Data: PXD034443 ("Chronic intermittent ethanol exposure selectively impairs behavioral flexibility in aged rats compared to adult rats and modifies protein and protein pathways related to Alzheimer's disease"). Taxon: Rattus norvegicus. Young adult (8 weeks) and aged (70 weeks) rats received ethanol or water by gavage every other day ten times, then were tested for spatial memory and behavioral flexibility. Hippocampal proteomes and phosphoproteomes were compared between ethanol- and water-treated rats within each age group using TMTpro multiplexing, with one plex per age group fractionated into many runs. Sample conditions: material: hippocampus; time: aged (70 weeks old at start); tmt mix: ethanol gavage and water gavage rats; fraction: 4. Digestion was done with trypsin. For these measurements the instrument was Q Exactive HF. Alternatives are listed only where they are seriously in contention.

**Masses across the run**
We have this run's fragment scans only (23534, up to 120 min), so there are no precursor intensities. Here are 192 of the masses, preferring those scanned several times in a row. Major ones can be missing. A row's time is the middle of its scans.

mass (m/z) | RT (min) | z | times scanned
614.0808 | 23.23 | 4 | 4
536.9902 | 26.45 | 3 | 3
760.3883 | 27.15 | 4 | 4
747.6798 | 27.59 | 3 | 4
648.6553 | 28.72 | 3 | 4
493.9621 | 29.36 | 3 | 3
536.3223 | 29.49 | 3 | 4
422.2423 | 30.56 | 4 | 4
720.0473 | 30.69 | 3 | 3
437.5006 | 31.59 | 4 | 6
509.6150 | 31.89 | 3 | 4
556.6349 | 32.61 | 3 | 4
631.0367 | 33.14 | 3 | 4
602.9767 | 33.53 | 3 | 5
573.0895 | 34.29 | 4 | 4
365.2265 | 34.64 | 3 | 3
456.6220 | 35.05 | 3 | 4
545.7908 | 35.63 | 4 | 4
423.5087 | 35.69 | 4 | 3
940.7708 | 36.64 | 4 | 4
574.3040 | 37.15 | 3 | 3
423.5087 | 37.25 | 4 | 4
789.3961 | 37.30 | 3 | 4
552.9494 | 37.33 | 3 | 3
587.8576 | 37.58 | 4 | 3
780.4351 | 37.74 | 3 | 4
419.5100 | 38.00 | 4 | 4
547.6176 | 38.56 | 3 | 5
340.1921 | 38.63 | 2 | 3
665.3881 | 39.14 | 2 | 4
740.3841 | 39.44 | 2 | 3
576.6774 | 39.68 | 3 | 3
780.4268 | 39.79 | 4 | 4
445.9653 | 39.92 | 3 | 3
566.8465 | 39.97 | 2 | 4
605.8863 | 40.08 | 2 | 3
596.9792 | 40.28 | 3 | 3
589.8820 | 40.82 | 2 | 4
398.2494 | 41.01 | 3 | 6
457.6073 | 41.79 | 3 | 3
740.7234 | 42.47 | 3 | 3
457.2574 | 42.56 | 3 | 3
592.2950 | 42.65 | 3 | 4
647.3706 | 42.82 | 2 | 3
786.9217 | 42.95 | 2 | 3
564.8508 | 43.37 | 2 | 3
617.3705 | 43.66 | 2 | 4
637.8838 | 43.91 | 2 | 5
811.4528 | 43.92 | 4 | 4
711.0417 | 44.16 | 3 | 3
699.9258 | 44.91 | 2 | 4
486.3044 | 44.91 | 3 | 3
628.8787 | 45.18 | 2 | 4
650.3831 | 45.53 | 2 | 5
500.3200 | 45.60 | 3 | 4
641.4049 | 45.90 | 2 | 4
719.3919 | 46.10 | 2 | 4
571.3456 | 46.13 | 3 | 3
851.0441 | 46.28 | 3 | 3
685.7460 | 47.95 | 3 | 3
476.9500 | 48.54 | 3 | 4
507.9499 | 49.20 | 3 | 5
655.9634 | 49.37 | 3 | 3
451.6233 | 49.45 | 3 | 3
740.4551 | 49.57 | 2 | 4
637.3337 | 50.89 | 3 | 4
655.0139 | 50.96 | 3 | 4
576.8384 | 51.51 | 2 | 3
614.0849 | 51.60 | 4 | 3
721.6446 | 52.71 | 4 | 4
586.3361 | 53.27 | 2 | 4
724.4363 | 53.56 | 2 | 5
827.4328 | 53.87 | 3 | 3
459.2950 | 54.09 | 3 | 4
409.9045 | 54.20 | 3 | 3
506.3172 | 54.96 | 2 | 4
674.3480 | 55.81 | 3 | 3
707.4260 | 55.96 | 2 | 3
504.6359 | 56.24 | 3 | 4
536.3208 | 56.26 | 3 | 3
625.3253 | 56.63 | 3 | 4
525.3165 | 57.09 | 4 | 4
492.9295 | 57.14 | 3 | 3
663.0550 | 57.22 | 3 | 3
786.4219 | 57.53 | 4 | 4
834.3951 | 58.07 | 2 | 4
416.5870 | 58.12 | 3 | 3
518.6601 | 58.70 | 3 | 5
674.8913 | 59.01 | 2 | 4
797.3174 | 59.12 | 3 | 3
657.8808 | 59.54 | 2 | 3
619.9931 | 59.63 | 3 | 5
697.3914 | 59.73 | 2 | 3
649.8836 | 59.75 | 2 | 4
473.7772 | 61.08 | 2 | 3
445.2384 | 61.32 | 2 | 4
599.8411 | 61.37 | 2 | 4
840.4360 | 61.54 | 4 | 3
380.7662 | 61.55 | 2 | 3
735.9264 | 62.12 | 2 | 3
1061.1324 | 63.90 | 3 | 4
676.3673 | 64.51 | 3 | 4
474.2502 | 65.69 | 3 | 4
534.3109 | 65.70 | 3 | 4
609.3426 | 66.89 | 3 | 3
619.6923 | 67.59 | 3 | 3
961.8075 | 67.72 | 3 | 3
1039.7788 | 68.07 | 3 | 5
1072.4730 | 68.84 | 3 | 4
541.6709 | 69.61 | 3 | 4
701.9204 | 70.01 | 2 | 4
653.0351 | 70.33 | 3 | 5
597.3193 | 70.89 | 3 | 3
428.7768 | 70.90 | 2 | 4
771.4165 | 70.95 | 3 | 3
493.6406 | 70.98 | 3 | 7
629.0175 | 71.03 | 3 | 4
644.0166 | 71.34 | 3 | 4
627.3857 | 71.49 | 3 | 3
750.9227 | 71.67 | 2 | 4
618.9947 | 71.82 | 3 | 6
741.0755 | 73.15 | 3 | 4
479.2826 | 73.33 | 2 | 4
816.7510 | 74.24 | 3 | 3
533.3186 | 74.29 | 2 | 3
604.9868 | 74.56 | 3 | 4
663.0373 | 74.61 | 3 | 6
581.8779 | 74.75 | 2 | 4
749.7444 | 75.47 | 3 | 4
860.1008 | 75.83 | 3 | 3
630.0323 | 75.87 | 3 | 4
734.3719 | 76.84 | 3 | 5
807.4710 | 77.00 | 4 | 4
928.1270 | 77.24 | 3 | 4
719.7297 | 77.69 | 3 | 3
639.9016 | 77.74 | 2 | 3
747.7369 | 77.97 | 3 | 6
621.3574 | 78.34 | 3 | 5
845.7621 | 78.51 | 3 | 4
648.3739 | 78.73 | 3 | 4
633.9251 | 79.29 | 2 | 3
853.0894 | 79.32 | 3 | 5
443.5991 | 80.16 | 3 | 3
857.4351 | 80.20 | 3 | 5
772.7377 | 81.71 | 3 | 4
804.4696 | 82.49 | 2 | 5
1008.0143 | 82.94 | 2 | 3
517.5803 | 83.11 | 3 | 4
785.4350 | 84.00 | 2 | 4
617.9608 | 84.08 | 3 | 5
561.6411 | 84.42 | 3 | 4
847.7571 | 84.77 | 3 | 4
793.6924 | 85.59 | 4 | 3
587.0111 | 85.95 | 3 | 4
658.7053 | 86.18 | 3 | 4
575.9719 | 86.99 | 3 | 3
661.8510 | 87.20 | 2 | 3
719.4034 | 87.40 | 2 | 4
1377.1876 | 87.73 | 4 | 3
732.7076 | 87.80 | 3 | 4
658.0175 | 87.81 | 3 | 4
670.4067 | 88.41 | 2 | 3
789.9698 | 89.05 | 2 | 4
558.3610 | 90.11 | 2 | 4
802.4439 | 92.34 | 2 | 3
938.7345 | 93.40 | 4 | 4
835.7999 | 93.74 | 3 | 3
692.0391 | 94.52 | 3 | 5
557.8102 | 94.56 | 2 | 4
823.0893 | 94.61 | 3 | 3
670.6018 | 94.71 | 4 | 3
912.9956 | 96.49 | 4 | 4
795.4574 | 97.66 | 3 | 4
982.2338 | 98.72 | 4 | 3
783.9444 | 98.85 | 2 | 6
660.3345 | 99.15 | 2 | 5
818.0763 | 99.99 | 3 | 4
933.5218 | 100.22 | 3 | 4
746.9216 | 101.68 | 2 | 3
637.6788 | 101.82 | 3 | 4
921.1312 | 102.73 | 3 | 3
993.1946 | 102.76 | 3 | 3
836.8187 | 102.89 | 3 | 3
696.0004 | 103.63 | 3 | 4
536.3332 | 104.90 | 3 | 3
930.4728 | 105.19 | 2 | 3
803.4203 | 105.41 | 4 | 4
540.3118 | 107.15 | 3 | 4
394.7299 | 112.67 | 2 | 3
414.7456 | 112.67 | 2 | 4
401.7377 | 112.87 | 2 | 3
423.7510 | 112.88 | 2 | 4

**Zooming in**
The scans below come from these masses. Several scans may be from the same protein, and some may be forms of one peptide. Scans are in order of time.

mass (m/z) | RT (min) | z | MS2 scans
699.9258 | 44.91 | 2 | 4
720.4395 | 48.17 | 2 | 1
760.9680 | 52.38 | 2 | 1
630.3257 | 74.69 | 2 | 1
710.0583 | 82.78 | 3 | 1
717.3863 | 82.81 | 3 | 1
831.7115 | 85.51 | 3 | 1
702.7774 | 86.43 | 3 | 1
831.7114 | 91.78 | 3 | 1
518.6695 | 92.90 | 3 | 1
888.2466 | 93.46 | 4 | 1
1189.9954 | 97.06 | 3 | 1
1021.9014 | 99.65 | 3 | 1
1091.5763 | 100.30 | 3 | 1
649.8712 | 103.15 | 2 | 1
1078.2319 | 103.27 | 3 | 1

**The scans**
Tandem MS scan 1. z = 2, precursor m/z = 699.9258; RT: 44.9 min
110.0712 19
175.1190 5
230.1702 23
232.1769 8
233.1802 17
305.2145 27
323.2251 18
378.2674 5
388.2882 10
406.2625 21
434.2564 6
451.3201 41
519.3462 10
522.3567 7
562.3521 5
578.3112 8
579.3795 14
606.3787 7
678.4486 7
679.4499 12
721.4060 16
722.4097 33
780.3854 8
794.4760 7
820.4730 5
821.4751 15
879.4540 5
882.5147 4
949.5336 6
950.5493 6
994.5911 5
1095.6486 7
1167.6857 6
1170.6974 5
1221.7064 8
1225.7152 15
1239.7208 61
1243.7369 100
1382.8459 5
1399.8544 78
Peak identities: y1 +K[TMTpro] (451.3201), y2 +Q (579.3795), y3 +V (678.4486), b1 +[TMTpro]-T (406.2625), b2 +L (519.3462), b3 +S (606.3787), b4 +D (721.4060), b5 +V (820.4730), y2-NH3 (562.3521), a1 (378.2674), cleaved tag (305.2145)
Proposed peptides:
* [TMTpro]-TLSDVQK[TMTpro] [high, 99%]
From: Choline transporter-like protein 1 (Slc44a1, Q8VII6)

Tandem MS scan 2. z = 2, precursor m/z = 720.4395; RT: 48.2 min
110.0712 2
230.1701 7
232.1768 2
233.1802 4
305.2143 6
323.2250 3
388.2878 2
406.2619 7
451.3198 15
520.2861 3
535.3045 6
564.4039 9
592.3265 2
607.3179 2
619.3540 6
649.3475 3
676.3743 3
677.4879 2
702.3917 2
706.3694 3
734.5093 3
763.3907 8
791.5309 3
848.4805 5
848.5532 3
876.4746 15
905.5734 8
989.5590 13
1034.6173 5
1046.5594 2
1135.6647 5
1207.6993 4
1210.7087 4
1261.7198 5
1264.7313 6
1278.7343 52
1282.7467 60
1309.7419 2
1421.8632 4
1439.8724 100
Peak identities: y1 +K[TMTpro] (451.3198), y2 +L (564.4039), y3 +I (677.4879), y4 +G (734.5093), y5 +G (791.5309), y6 +G (848.5532), y7 +G (905.5734), y8 +E (1034.6173), b1 +[TMTpro]-T (406.2619), b2 +E (535.3045), b3 +G (592.3265), b4 +G (649.3475), b5 +G (706.3694), b6 +G (763.3907), b7 +I (876.4746), b8 +L (989.5590), a7 (848.4805), parent (1439.8724), cleaved tag (305.2143)
Proposed peptides:
* [TMTpro]-TEGGGGILK[TMTpro] [high, 99%]
From: Similar to BC003277 protein (Predicted), isoform CRA_a (Tmem51, A6ITY1)

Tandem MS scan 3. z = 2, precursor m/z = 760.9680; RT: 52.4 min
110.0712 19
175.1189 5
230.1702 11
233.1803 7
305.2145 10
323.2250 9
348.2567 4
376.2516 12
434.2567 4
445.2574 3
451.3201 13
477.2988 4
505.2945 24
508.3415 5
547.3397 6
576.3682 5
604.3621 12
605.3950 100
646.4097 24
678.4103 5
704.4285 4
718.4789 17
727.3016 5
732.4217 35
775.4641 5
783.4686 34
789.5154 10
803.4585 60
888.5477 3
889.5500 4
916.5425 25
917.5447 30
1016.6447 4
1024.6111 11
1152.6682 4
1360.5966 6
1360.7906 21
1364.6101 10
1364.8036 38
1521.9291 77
Peak identities: y1 +K[TMTpro] (451.3201), y2 +G (508.3415), y3 +P (605.3950), y4 +L (718.4789), y5 +A (789.5154), y7 +VQ (1016.6447), b1 +[TMTpro]-A (376.2516), b2 +E (505.2945), b3 +V (604.3621), b4 +Q (732.4217), b5 +A (803.4585), b6 +L (916.5425), a1 (348.2567), a2 (477.2988), a3 (576.3682), a4 (704.4285), a5 (775.4641), a6 (888.5477), cleaved tag (305.2145)
Proposed peptides:
* [TMTpro]-AEVQALPGK[TMTpro] [high, 99%]
From: Glutamate-rich 5 (Erich5, F1M6T7)

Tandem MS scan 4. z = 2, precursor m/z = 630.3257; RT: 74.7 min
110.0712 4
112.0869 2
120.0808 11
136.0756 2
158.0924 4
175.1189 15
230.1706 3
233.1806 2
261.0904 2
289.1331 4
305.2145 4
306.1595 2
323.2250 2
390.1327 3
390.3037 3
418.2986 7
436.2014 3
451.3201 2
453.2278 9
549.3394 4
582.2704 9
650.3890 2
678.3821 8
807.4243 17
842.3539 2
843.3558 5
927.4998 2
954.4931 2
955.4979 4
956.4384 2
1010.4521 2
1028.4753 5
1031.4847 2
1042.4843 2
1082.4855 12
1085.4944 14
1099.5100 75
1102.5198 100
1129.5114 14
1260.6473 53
Peak identities: y1 +R (175.1189), y2 +M (306.1595), y3 +F (453.2278), y4 +E (582.2704), y6 +ME (842.3539), b1 +[TMTpro]-I (418.2986), b2 +M (549.3394), b3 +E (678.3821), b4 +E (807.4243), b5 +F (954.4931), y1-NH3 (158.0924), y2-NH3 (289.1331), y3-NH3 (436.2014), a1 (390.3037), a3 (650.3890), int(MEE) (390.1327), imm R-NH3 (112.0869), imm F (120.0808), cleaved tag (305.2145)
Proposed peptides:
* [TMTpro]-IMEEFMR [high, 99%]
From: Outer kinetochore KNL1 complex subunit ZWINT (Zwint, Q8VIL3)

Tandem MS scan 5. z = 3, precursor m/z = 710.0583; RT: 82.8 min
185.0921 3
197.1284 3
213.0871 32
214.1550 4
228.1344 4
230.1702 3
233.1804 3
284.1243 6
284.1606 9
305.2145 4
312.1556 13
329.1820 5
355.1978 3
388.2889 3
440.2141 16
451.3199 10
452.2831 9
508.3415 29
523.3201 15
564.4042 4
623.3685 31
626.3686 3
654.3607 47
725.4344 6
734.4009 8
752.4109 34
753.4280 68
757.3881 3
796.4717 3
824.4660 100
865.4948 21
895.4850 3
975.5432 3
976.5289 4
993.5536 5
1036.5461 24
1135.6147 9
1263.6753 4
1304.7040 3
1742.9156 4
Peak identities: y1 +K[TMTpro] (451.3199), y2 +G (508.3415), y3 +D (623.3685), y4 +E (752.4109), y5 +I (865.4948), y6 +Q (993.5536), y9 +PDV (1304.7040), b1 +[TMTpro]-F (452.2831), b2 +A (523.3201), b3 +M (654.3607), b4 +V (753.4280), b5 +A (824.4660), b7 +PD (1036.5461), b8 +V (1135.6147), b9 +Q (1263.6753), y4-H2O (734.4009), y6-H2O (975.5432), y6-NH3 (976.5289), a3 (626.3686), a4 (725.4344), a5 (796.4717), int(PD-CO) (185.0921), int(PD) (213.0871), int(VQ) (228.1344), int(APD) (284.1243), int(PDV) (312.1556), int(PDVQ) (440.2141), cleaved tag (305.2145)
Proposed peptides:
* [TMTpro]-FAMVAPDVQIEDGK[TMTpro] [high, 99%]
From: SUMO-activating enzyme subunit 2 (Uba2, B1WC32)

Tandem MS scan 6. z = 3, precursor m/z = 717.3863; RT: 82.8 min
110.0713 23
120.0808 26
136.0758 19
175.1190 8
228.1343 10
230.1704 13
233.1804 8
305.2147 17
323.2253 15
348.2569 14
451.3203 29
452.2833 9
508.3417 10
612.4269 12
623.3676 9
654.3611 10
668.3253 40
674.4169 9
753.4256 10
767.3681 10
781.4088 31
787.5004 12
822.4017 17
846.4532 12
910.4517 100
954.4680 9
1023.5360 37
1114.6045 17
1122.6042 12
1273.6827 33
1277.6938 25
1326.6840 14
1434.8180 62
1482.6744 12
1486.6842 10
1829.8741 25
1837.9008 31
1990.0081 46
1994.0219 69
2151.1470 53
Peak identities: y1 +K[TMTpro] (451.3203), y2 +G (508.3417), y3 +D (623.3676), y9 (1326.6840), b1 +[TMTpro]-F (452.2833), b3 +AM (654.3611), b4 +V (753.4256), imm F (120.0808), cleaved tag (305.2147)
Proposed peptides:
* [TMTpro]-FAMVAPDVQIEDGK[TMTpro] plus a sodium ion in place of a proton (+21.982 Da), site not determined [low, 40%]
From: SUMO-activating enzyme subunit 2 (Uba2, B1WC32), if the peptide is right

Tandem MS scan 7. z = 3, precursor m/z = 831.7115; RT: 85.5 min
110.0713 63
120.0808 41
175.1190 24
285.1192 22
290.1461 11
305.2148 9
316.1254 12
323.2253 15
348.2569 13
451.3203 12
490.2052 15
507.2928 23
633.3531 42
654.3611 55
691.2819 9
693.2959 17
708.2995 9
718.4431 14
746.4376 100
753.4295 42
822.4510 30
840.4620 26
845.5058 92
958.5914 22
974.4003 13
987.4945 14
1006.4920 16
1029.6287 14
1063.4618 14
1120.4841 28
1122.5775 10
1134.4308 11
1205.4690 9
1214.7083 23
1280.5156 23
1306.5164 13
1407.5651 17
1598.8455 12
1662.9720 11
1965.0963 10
Peak identities: y2 +HE (285.1192), y5 +FFE (708.2995), y7 +HE (974.4003), y8 +C[Carbamidomethyl] (1134.4308), y9 +A (1205.4690), y10 +T (1306.5164), y11 +T (1407.5651), b2 +[TMTpro]-MA (507.2928), b3 +F (654.3611), b4 +V (753.4295), b5 +S (840.4620), b6 +M[Oxidation] (987.4945), b5-H2O (822.4510), imm H (110.0713), imm F (120.0808), cleaved tag (305.2148)
Proposed peptides:
* [TMTpro]-MAFVSM[Oxidation]VTTAC[Carbamidomethyl]HEFFEHE [high, 99%]
From: Protein S100-B (S100b, P04631)

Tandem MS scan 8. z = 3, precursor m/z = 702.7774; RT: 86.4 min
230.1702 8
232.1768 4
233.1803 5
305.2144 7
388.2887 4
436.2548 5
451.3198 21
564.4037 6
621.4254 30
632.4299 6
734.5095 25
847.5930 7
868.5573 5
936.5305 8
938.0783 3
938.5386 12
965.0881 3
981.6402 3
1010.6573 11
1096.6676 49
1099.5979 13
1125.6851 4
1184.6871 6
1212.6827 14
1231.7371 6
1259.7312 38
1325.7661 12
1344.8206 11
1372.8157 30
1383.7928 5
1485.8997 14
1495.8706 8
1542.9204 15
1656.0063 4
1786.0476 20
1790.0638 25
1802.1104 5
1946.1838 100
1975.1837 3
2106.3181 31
Peak identities: y1 +K[TMTpro] (451.3198), y2 +L (564.4037), y3 +G (621.4254), y4 +L (734.5095), y5 +I (847.5930), y6 +Y (1010.6573), y7 +D (1125.6851), b1 +[TMTpro]-M (436.2548), b2 +K[TMTpro] (868.5573), b3 +L (981.6402), b4 +D (1096.6676), b5 +Y (1259.7312), b6 +I (1372.8157), b7 +L (1485.8997), b8 +G (1542.9204), b9 +L (1656.0063), a5 (1231.7371), a6 (1344.8206), parent (2106.3181), cleaved tag (305.2144)
Proposed peptides:
* [TMTpro]-MK[TMTpro]LDYILGLK[TMTpro] [high, 99%]
From: Small ribosomal subunit protein uS4 (Rps9, P29314)

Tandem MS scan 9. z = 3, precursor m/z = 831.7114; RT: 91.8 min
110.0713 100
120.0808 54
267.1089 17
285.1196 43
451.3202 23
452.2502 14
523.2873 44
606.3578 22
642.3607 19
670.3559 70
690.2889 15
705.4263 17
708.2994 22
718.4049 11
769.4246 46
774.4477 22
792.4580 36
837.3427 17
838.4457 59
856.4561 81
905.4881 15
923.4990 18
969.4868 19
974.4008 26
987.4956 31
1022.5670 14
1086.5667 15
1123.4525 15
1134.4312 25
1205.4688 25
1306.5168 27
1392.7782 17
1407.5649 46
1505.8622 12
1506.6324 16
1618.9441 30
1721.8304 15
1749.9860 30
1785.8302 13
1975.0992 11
Same precursor as scan 7, but 6 min later. A modification may sit on another residue here, which would move the fragments between the two sites. The peaks in common include that scan's b6, y2, y5, y7, y8, y9, y10 and y11.
Peak identities: y2 +HE (285.1196), y5 +FFE (708.2994), y6 +E (837.3427), y7 +H (974.4008), y8 +C[Carbamidomethyl] (1134.4312), y9 +A (1205.4688), y10 +T (1306.5168), y11 +T (1407.5649), y12 +V (1506.6324), b1 +[TMTpro]-M[Oxidation] (452.2502), b2 +A (523.2873), b3 +F (670.3559), b4 +V (769.4246), b5 +S (856.4561), b6 +M (987.4956), b7 +V (1086.5667), b13 (1785.8302), y2-H2O (267.1089), y5-H2O (690.2889), b3-CH4SO (606.3578), b4-CH4SO (705.4263), b5-CH4SO (792.4580), b5-H2O (838.4457), b6-CH4SO (923.4990), b6-H2O (969.4868), b7-CH4SO (1022.5670), b13-CH4SO (1721.8304), a3 (642.3607), imm H (110.0713), imm F (120.0808)
Proposed peptides:
* [TMTpro]-M[Oxidation]AFVSMVTTAC[Carbamidomethyl]HEFFEHE [high, 99%]
From: Protein S100-B (S100b, P04631)

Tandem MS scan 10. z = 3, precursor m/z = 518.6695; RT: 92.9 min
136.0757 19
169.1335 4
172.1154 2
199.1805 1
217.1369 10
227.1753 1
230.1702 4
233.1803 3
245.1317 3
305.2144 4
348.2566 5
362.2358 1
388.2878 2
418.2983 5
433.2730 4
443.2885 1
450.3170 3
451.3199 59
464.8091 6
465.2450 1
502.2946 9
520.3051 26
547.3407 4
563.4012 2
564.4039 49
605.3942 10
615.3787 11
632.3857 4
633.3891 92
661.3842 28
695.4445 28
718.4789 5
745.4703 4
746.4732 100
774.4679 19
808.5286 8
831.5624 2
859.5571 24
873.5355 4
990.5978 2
Peak identities: y1 +K[TMTpro] (451.3199), y2 +L (564.4039), y3 +M (695.4445), y4 +L (808.5286), b1 +[TMTpro]-G (362.2358), b2 +A (433.2730), b3 +S (520.3051), b4 +L (633.3891), b5 +L (746.4732), b6 +L (859.5571), b7 +M (990.5978), b3-H2O (502.2946), b4-H2O (615.3787), a4 (605.3942), a5 (718.4789), a6 (831.5624), int(LL-CO) (199.1805), int(LM-CO) (217.1369), int(LL) (227.1753), int(LM) (245.1317), cleaved tag (305.2144)
Proposed peptides:
* [TMTpro]-GASLLLMLK[TMTpro] [high, 99%]
From: Leucyl-cystinyl aminopeptidase (Lnpep, P97629)

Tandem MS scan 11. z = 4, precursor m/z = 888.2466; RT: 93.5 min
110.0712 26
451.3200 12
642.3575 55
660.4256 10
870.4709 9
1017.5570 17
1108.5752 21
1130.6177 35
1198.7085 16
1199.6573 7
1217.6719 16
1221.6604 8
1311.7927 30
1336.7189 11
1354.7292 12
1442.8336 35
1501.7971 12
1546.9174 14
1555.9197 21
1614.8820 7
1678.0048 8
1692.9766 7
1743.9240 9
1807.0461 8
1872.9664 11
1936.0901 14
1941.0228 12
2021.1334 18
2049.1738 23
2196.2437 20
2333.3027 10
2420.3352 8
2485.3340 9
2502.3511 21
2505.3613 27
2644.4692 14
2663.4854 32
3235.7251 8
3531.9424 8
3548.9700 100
Peak identities: y1 +K[TMTpro] (451.3200), y9 (1678.0048), y10 +E (1807.0461), y11 +E (1936.0901), y12 +L (2049.1738), y13 +F (2196.2437), y14 +H (2333.3027), y15 +S (2420.3352), b3 +[TMTpro]-ELI (660.4256), b6 +NNE (1017.5570), b8 +LS (1217.6719), b9 +H (1354.7292), b10 +F (1501.7971), b11 +L (1614.8820), b12 +E (1743.9240), b13 +E (1872.9664), y8-H2O (1546.9174), y17-H2O (2644.4692), b8-H2O (1199.6573), b9-H2O (1336.7189), imm H (110.0712)
Proposed peptides:
* [TMTpro]-ELINNELSHFLEEIK[TMTpro]EQEVVD[Dehydrated]K[TMTpro] [very low, 15%]
* [TMTpro]-ELINNELSHFLEEIK[TMTpro]E[Dehydrated]QEVVDK[TMTpro] [very low, 10%]
* [TMTpro]-ELINNELSHFLEEIK[TMTpro]EQE[Dehydrated]VVDK[TMTpro] [very low, 10%]
The peaks do not settle the modification site.
From: Protein S100-B (S100b, P04631), if the peptide is right

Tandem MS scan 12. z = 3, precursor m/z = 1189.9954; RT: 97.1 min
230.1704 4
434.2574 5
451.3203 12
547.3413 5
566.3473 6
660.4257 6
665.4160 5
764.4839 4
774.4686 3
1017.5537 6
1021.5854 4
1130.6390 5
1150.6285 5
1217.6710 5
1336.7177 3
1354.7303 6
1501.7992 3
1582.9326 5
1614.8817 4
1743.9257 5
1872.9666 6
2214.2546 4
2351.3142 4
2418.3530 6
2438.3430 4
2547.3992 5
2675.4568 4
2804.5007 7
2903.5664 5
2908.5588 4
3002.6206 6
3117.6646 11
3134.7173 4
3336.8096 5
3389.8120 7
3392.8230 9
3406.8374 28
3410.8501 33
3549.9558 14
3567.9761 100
Peak identities: y1 +K[TMTpro] (451.3203), y2 +D (566.3473), y3 +V (665.4160), y4 +V (764.4839), y6 +QE (1021.5854), y7 +E (1150.6285), y8 +K[TMTpro] (1582.9326), y13 (2214.2546), y14 +H (2351.3142), y15 +S (2438.3430), y19 (2908.5588), y21 +LI (3134.7173), b1 +[TMTpro]-E (434.2574), b2 +L (547.3413), b3 +I (660.4257), b4 +N (774.4686), b6 +NE (1017.5537), b7 +L (1130.6390), b8 +S (1217.6710), b9 +H (1354.7303), b10 +F (1501.7992), b11 +L (1614.8817), b12 +E (1743.9257), b13 +E (1872.9666), b15 +IK[TMTpro] (2418.3530), b16 +E (2547.3992), b17 +Q (2675.4568), b18 +E (2804.5007), b19 +V (2903.5664), b20 +V (3002.6206), b21 +D (3117.6646), b9-H2O (1336.7177), parent (3567.9761)
Proposed peptides:
* [TMTpro]-ELINNELSHFLEEIK[TMTpro]EQEVVDK[TMTpro] [high, 99%]
From: Protein S100-B (S100b, P04631)

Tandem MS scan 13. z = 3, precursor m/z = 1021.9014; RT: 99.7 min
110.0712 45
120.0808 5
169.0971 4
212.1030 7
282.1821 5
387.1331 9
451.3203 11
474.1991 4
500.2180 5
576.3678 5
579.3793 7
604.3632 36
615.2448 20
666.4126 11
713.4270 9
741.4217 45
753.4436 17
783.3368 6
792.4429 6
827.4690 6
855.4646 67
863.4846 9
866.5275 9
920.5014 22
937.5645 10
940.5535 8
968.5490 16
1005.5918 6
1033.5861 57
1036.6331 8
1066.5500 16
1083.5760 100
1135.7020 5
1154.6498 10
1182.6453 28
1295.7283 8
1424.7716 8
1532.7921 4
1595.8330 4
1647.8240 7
Peak identities: y1 +K[TMTpro] (451.3203), y2 +Q (579.3793), y3 +S (666.4126), y4 +S (753.4436), y5 +L (866.5275), y6 +A (937.5645), y7 +V (1036.6331), y8 +V (1135.7020), b5 (792.4429), b6 +A (863.4846), b7 +G (920.5014), b8 +L (1033.5861), b12 (1532.7921), b13 +D (1647.8240), a8 (1005.5918), int(PAL) (282.1821), int(PC[Carbamidomethyl]E) (387.1331), int(LPC[Carbamidomethyl]E) (500.2180), int(PC[Carbamidomethyl]EID) (615.2448)
Proposed peptides:
* [TMTpro]-ELSSAAGLPC[Carbamidomethyl]EIDPALVVALSSQK[TMTpro] [high, 99%]
From: Nck-associated protein 1 (Nckap1, P55161)

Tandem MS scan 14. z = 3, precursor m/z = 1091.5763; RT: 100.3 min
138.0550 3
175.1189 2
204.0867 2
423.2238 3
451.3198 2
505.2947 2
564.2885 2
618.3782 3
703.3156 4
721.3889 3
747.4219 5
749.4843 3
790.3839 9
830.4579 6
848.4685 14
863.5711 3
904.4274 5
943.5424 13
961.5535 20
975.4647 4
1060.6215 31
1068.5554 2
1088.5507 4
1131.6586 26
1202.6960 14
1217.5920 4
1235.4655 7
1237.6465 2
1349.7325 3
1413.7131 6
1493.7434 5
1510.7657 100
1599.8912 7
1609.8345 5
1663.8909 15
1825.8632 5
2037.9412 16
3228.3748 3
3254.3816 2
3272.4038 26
Peak identities: y1 +R (175.1189), y4 +NQF (564.2885), y6 +PE (790.3839), y7 +N (904.4274), y8 +A (975.4647), y9 +L (1088.5507), y10 +E (1217.5920), y12 +PV (1413.7131), y13 +P (1510.7657), y14 +V (1609.8345), b2 +[TMTpro]-EA (505.2947), b3 +I (618.3782), b4 +E (747.4219), b5 +T (848.4685), b6 +I (961.5535), b7 +V (1060.6215), b8 +A (1131.6586), b9 +A (1202.6960), b10 +M[Oxidation] (1349.7325), b13 +SNL (1663.8909), y13-NH3 (1493.7434), b5-H2O (830.4579), b6-H2O (943.5424), b13-CH4SO (1599.8912), int(PPVE) (423.2238)
Proposed peptides:
* [TMTpro]-EAIETIVAAM[Oxidation]SNLVPPVELANPENQFR [high, 99%]
From: Guanine nucleotide-binding protein G(s) subunit alpha isoforms XLas (Gnas, Q63803)

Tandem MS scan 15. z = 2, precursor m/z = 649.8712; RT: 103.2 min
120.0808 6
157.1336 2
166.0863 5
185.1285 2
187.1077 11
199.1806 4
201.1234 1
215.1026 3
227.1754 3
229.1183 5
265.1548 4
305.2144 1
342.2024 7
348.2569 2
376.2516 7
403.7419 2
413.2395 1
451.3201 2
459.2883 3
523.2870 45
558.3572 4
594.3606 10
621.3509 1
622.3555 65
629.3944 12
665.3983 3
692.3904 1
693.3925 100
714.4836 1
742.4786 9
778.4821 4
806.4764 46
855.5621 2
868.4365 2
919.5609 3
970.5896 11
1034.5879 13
Peak identities: y1 +F (166.0863), y2 +V (265.1548), b1 +[TMTpro]-A (376.2516), b2 +M[Oxidation] (523.2870), b3 +V (622.3555), b4 +A (693.3925), b5 +L (806.4764), b6 +I (919.5609), b7 +D (1034.5879), b2-CH4SO (459.2883), b3-CH4SO (558.3572), b4-CH4SO (629.3944), b5-CH4SO (742.4786), b6-CH4SO (855.5621), b7-CH4SO (970.5896), a1 (348.2569), a3 (594.3606), a4 (665.3983), a5 (778.4821), int(AL-CO) (157.1336), int(AL) (185.1285), int(DV-CO) (187.1077), int(LI-CO) (199.1806), int(ID-CO) (201.1234), int(DV) (215.1026), int(LI) (227.1754), int(ID) (229.1183), int(LID) (342.2024), int(ALID) (413.2395), imm F (120.0808), cleaved tag (305.2144)
Proposed peptides:
* [TMTpro]-AM[Oxidation]VALIDVF [high, 99%]
From: Protein S100-B (S100b, P04631)

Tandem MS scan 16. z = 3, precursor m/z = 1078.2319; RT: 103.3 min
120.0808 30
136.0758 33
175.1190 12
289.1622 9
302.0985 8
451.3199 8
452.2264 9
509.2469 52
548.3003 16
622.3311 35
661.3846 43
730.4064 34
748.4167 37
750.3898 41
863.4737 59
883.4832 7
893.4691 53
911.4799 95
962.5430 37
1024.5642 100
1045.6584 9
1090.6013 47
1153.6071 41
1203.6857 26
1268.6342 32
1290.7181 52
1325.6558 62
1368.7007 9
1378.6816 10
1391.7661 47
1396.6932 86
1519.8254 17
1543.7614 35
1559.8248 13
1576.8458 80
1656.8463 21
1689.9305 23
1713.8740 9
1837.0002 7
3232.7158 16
Peak identities: y1 +R (175.1190), y2 +N (289.1622), y3 +Y (452.2264), y4 +G (509.2469), y5 +L (622.3311), y6 +Q (750.3898), y7 +L (863.4737), y8 +V (962.5430), y9 +Q (1090.6013), y10 +L (1203.6857), y11 +S (1290.7181), y12 +T (1391.7661), y13 +Q (1519.8254), y14 +G (1576.8458), y15 +L (1689.9305), y16 +F (1837.0002), b2 +[TMTpro]-NE (548.3003), b3 +I (661.3846), b4 +S (748.4167), b5 +Y (911.4799), b6 +I (1024.5642), b7 +E (1153.6071), b8 +D (1268.6342), b9 +G (1325.6558), b10 +A (1396.6932), b11 +F (1543.7614), b12 +L (1656.8463), b13 +G (1713.8740), y14-NH3 (1559.8248), b4-H2O (730.4064), b5-H2O (893.4691), b10-H2O (1378.6816), a5 (883.4832), a10 (1368.7007), int(EDG) (302.0985), imm F (120.0808), imm Y (136.0758)
Proposed peptides:
* [TMTpro]-NEISYIEDGAFLGQTSLQVLQLGYNR [high, 99%]
From: RCG59981 (Elfn2, A6HSL8)

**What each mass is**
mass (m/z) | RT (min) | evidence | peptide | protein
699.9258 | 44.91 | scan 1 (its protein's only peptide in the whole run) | [TMTpro]-TLSDVQK[TMTpro] | Slc44a1 (rests on one peptide)
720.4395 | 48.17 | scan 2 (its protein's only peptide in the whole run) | [TMTpro]-TEGGGGILK[TMTpro] | Tmem51 (rests on one peptide)
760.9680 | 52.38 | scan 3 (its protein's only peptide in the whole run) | [TMTpro]-AEVQALPGK[TMTpro] | Erich5 (rests on one peptide)
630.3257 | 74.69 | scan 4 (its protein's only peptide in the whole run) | [TMTpro]-IMEEFMR | Zwint (rests on one peptide)
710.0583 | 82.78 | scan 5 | [TMTpro]-FAMVAPDVQIEDGK[TMTpro] | Uba2
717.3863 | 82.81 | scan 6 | [TMTpro]-FAMVAPDVQIEDGK[TMTpro] with a sodium ion in place of a proton (+21.982 Da) (unlocalised) (only a guess) | Uba2, if the peptide is right
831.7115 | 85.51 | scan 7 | [TMTpro]-MAFVSM[Oxidation]VTTAC[Carbamidomethyl]HEFFEHE | S100b
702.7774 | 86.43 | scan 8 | [TMTpro]-MK[TMTpro]LDYILGLK[TMTpro] | Rps9
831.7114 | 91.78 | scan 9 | [TMTpro]-M[Oxidation]AFVSMVTTAC[Carbamidomethyl]HEFFEHE | S100b
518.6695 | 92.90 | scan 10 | [TMTpro]-GASLLLMLK[TMTpro] | Lnpep
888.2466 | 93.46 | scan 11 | [TMTpro]-ELINNELSHFLEEIK[TMTpro]EQEVVD[Dehydrated]K[TMTpro] (only a guess) | S100b, if the peptide is right
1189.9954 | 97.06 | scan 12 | [TMTpro]-ELINNELSHFLEEIK[TMTpro]EQEVVDK[TMTpro] | S100b
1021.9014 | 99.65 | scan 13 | [TMTpro]-ELSSAAGLPC[Carbamidomethyl]EIDPALVVALSSQK[TMTpro] | Nckap1
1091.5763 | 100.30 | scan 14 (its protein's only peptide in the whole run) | [TMTpro]-EAIETIVAAM[Oxidation]SNLVPPVELANPENQFR | Gnas (rests on one peptide)
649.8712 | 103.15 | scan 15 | [TMTpro]-AM[Oxidation]VALIDVF | S100b
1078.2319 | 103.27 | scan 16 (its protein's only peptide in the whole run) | [TMTpro]-NEISYIEDGAFLGQTSLQVLQLGYNR | Elfn2 (rests on one peptide)

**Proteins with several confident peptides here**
- Scans 7, 9, 12 and 15: 3 peptides of Protein S100-B (S100b, P04631). These scans cover residues 7-15, 35-56 and 75-92 of its 92 residues. Scan 11 may belong here too.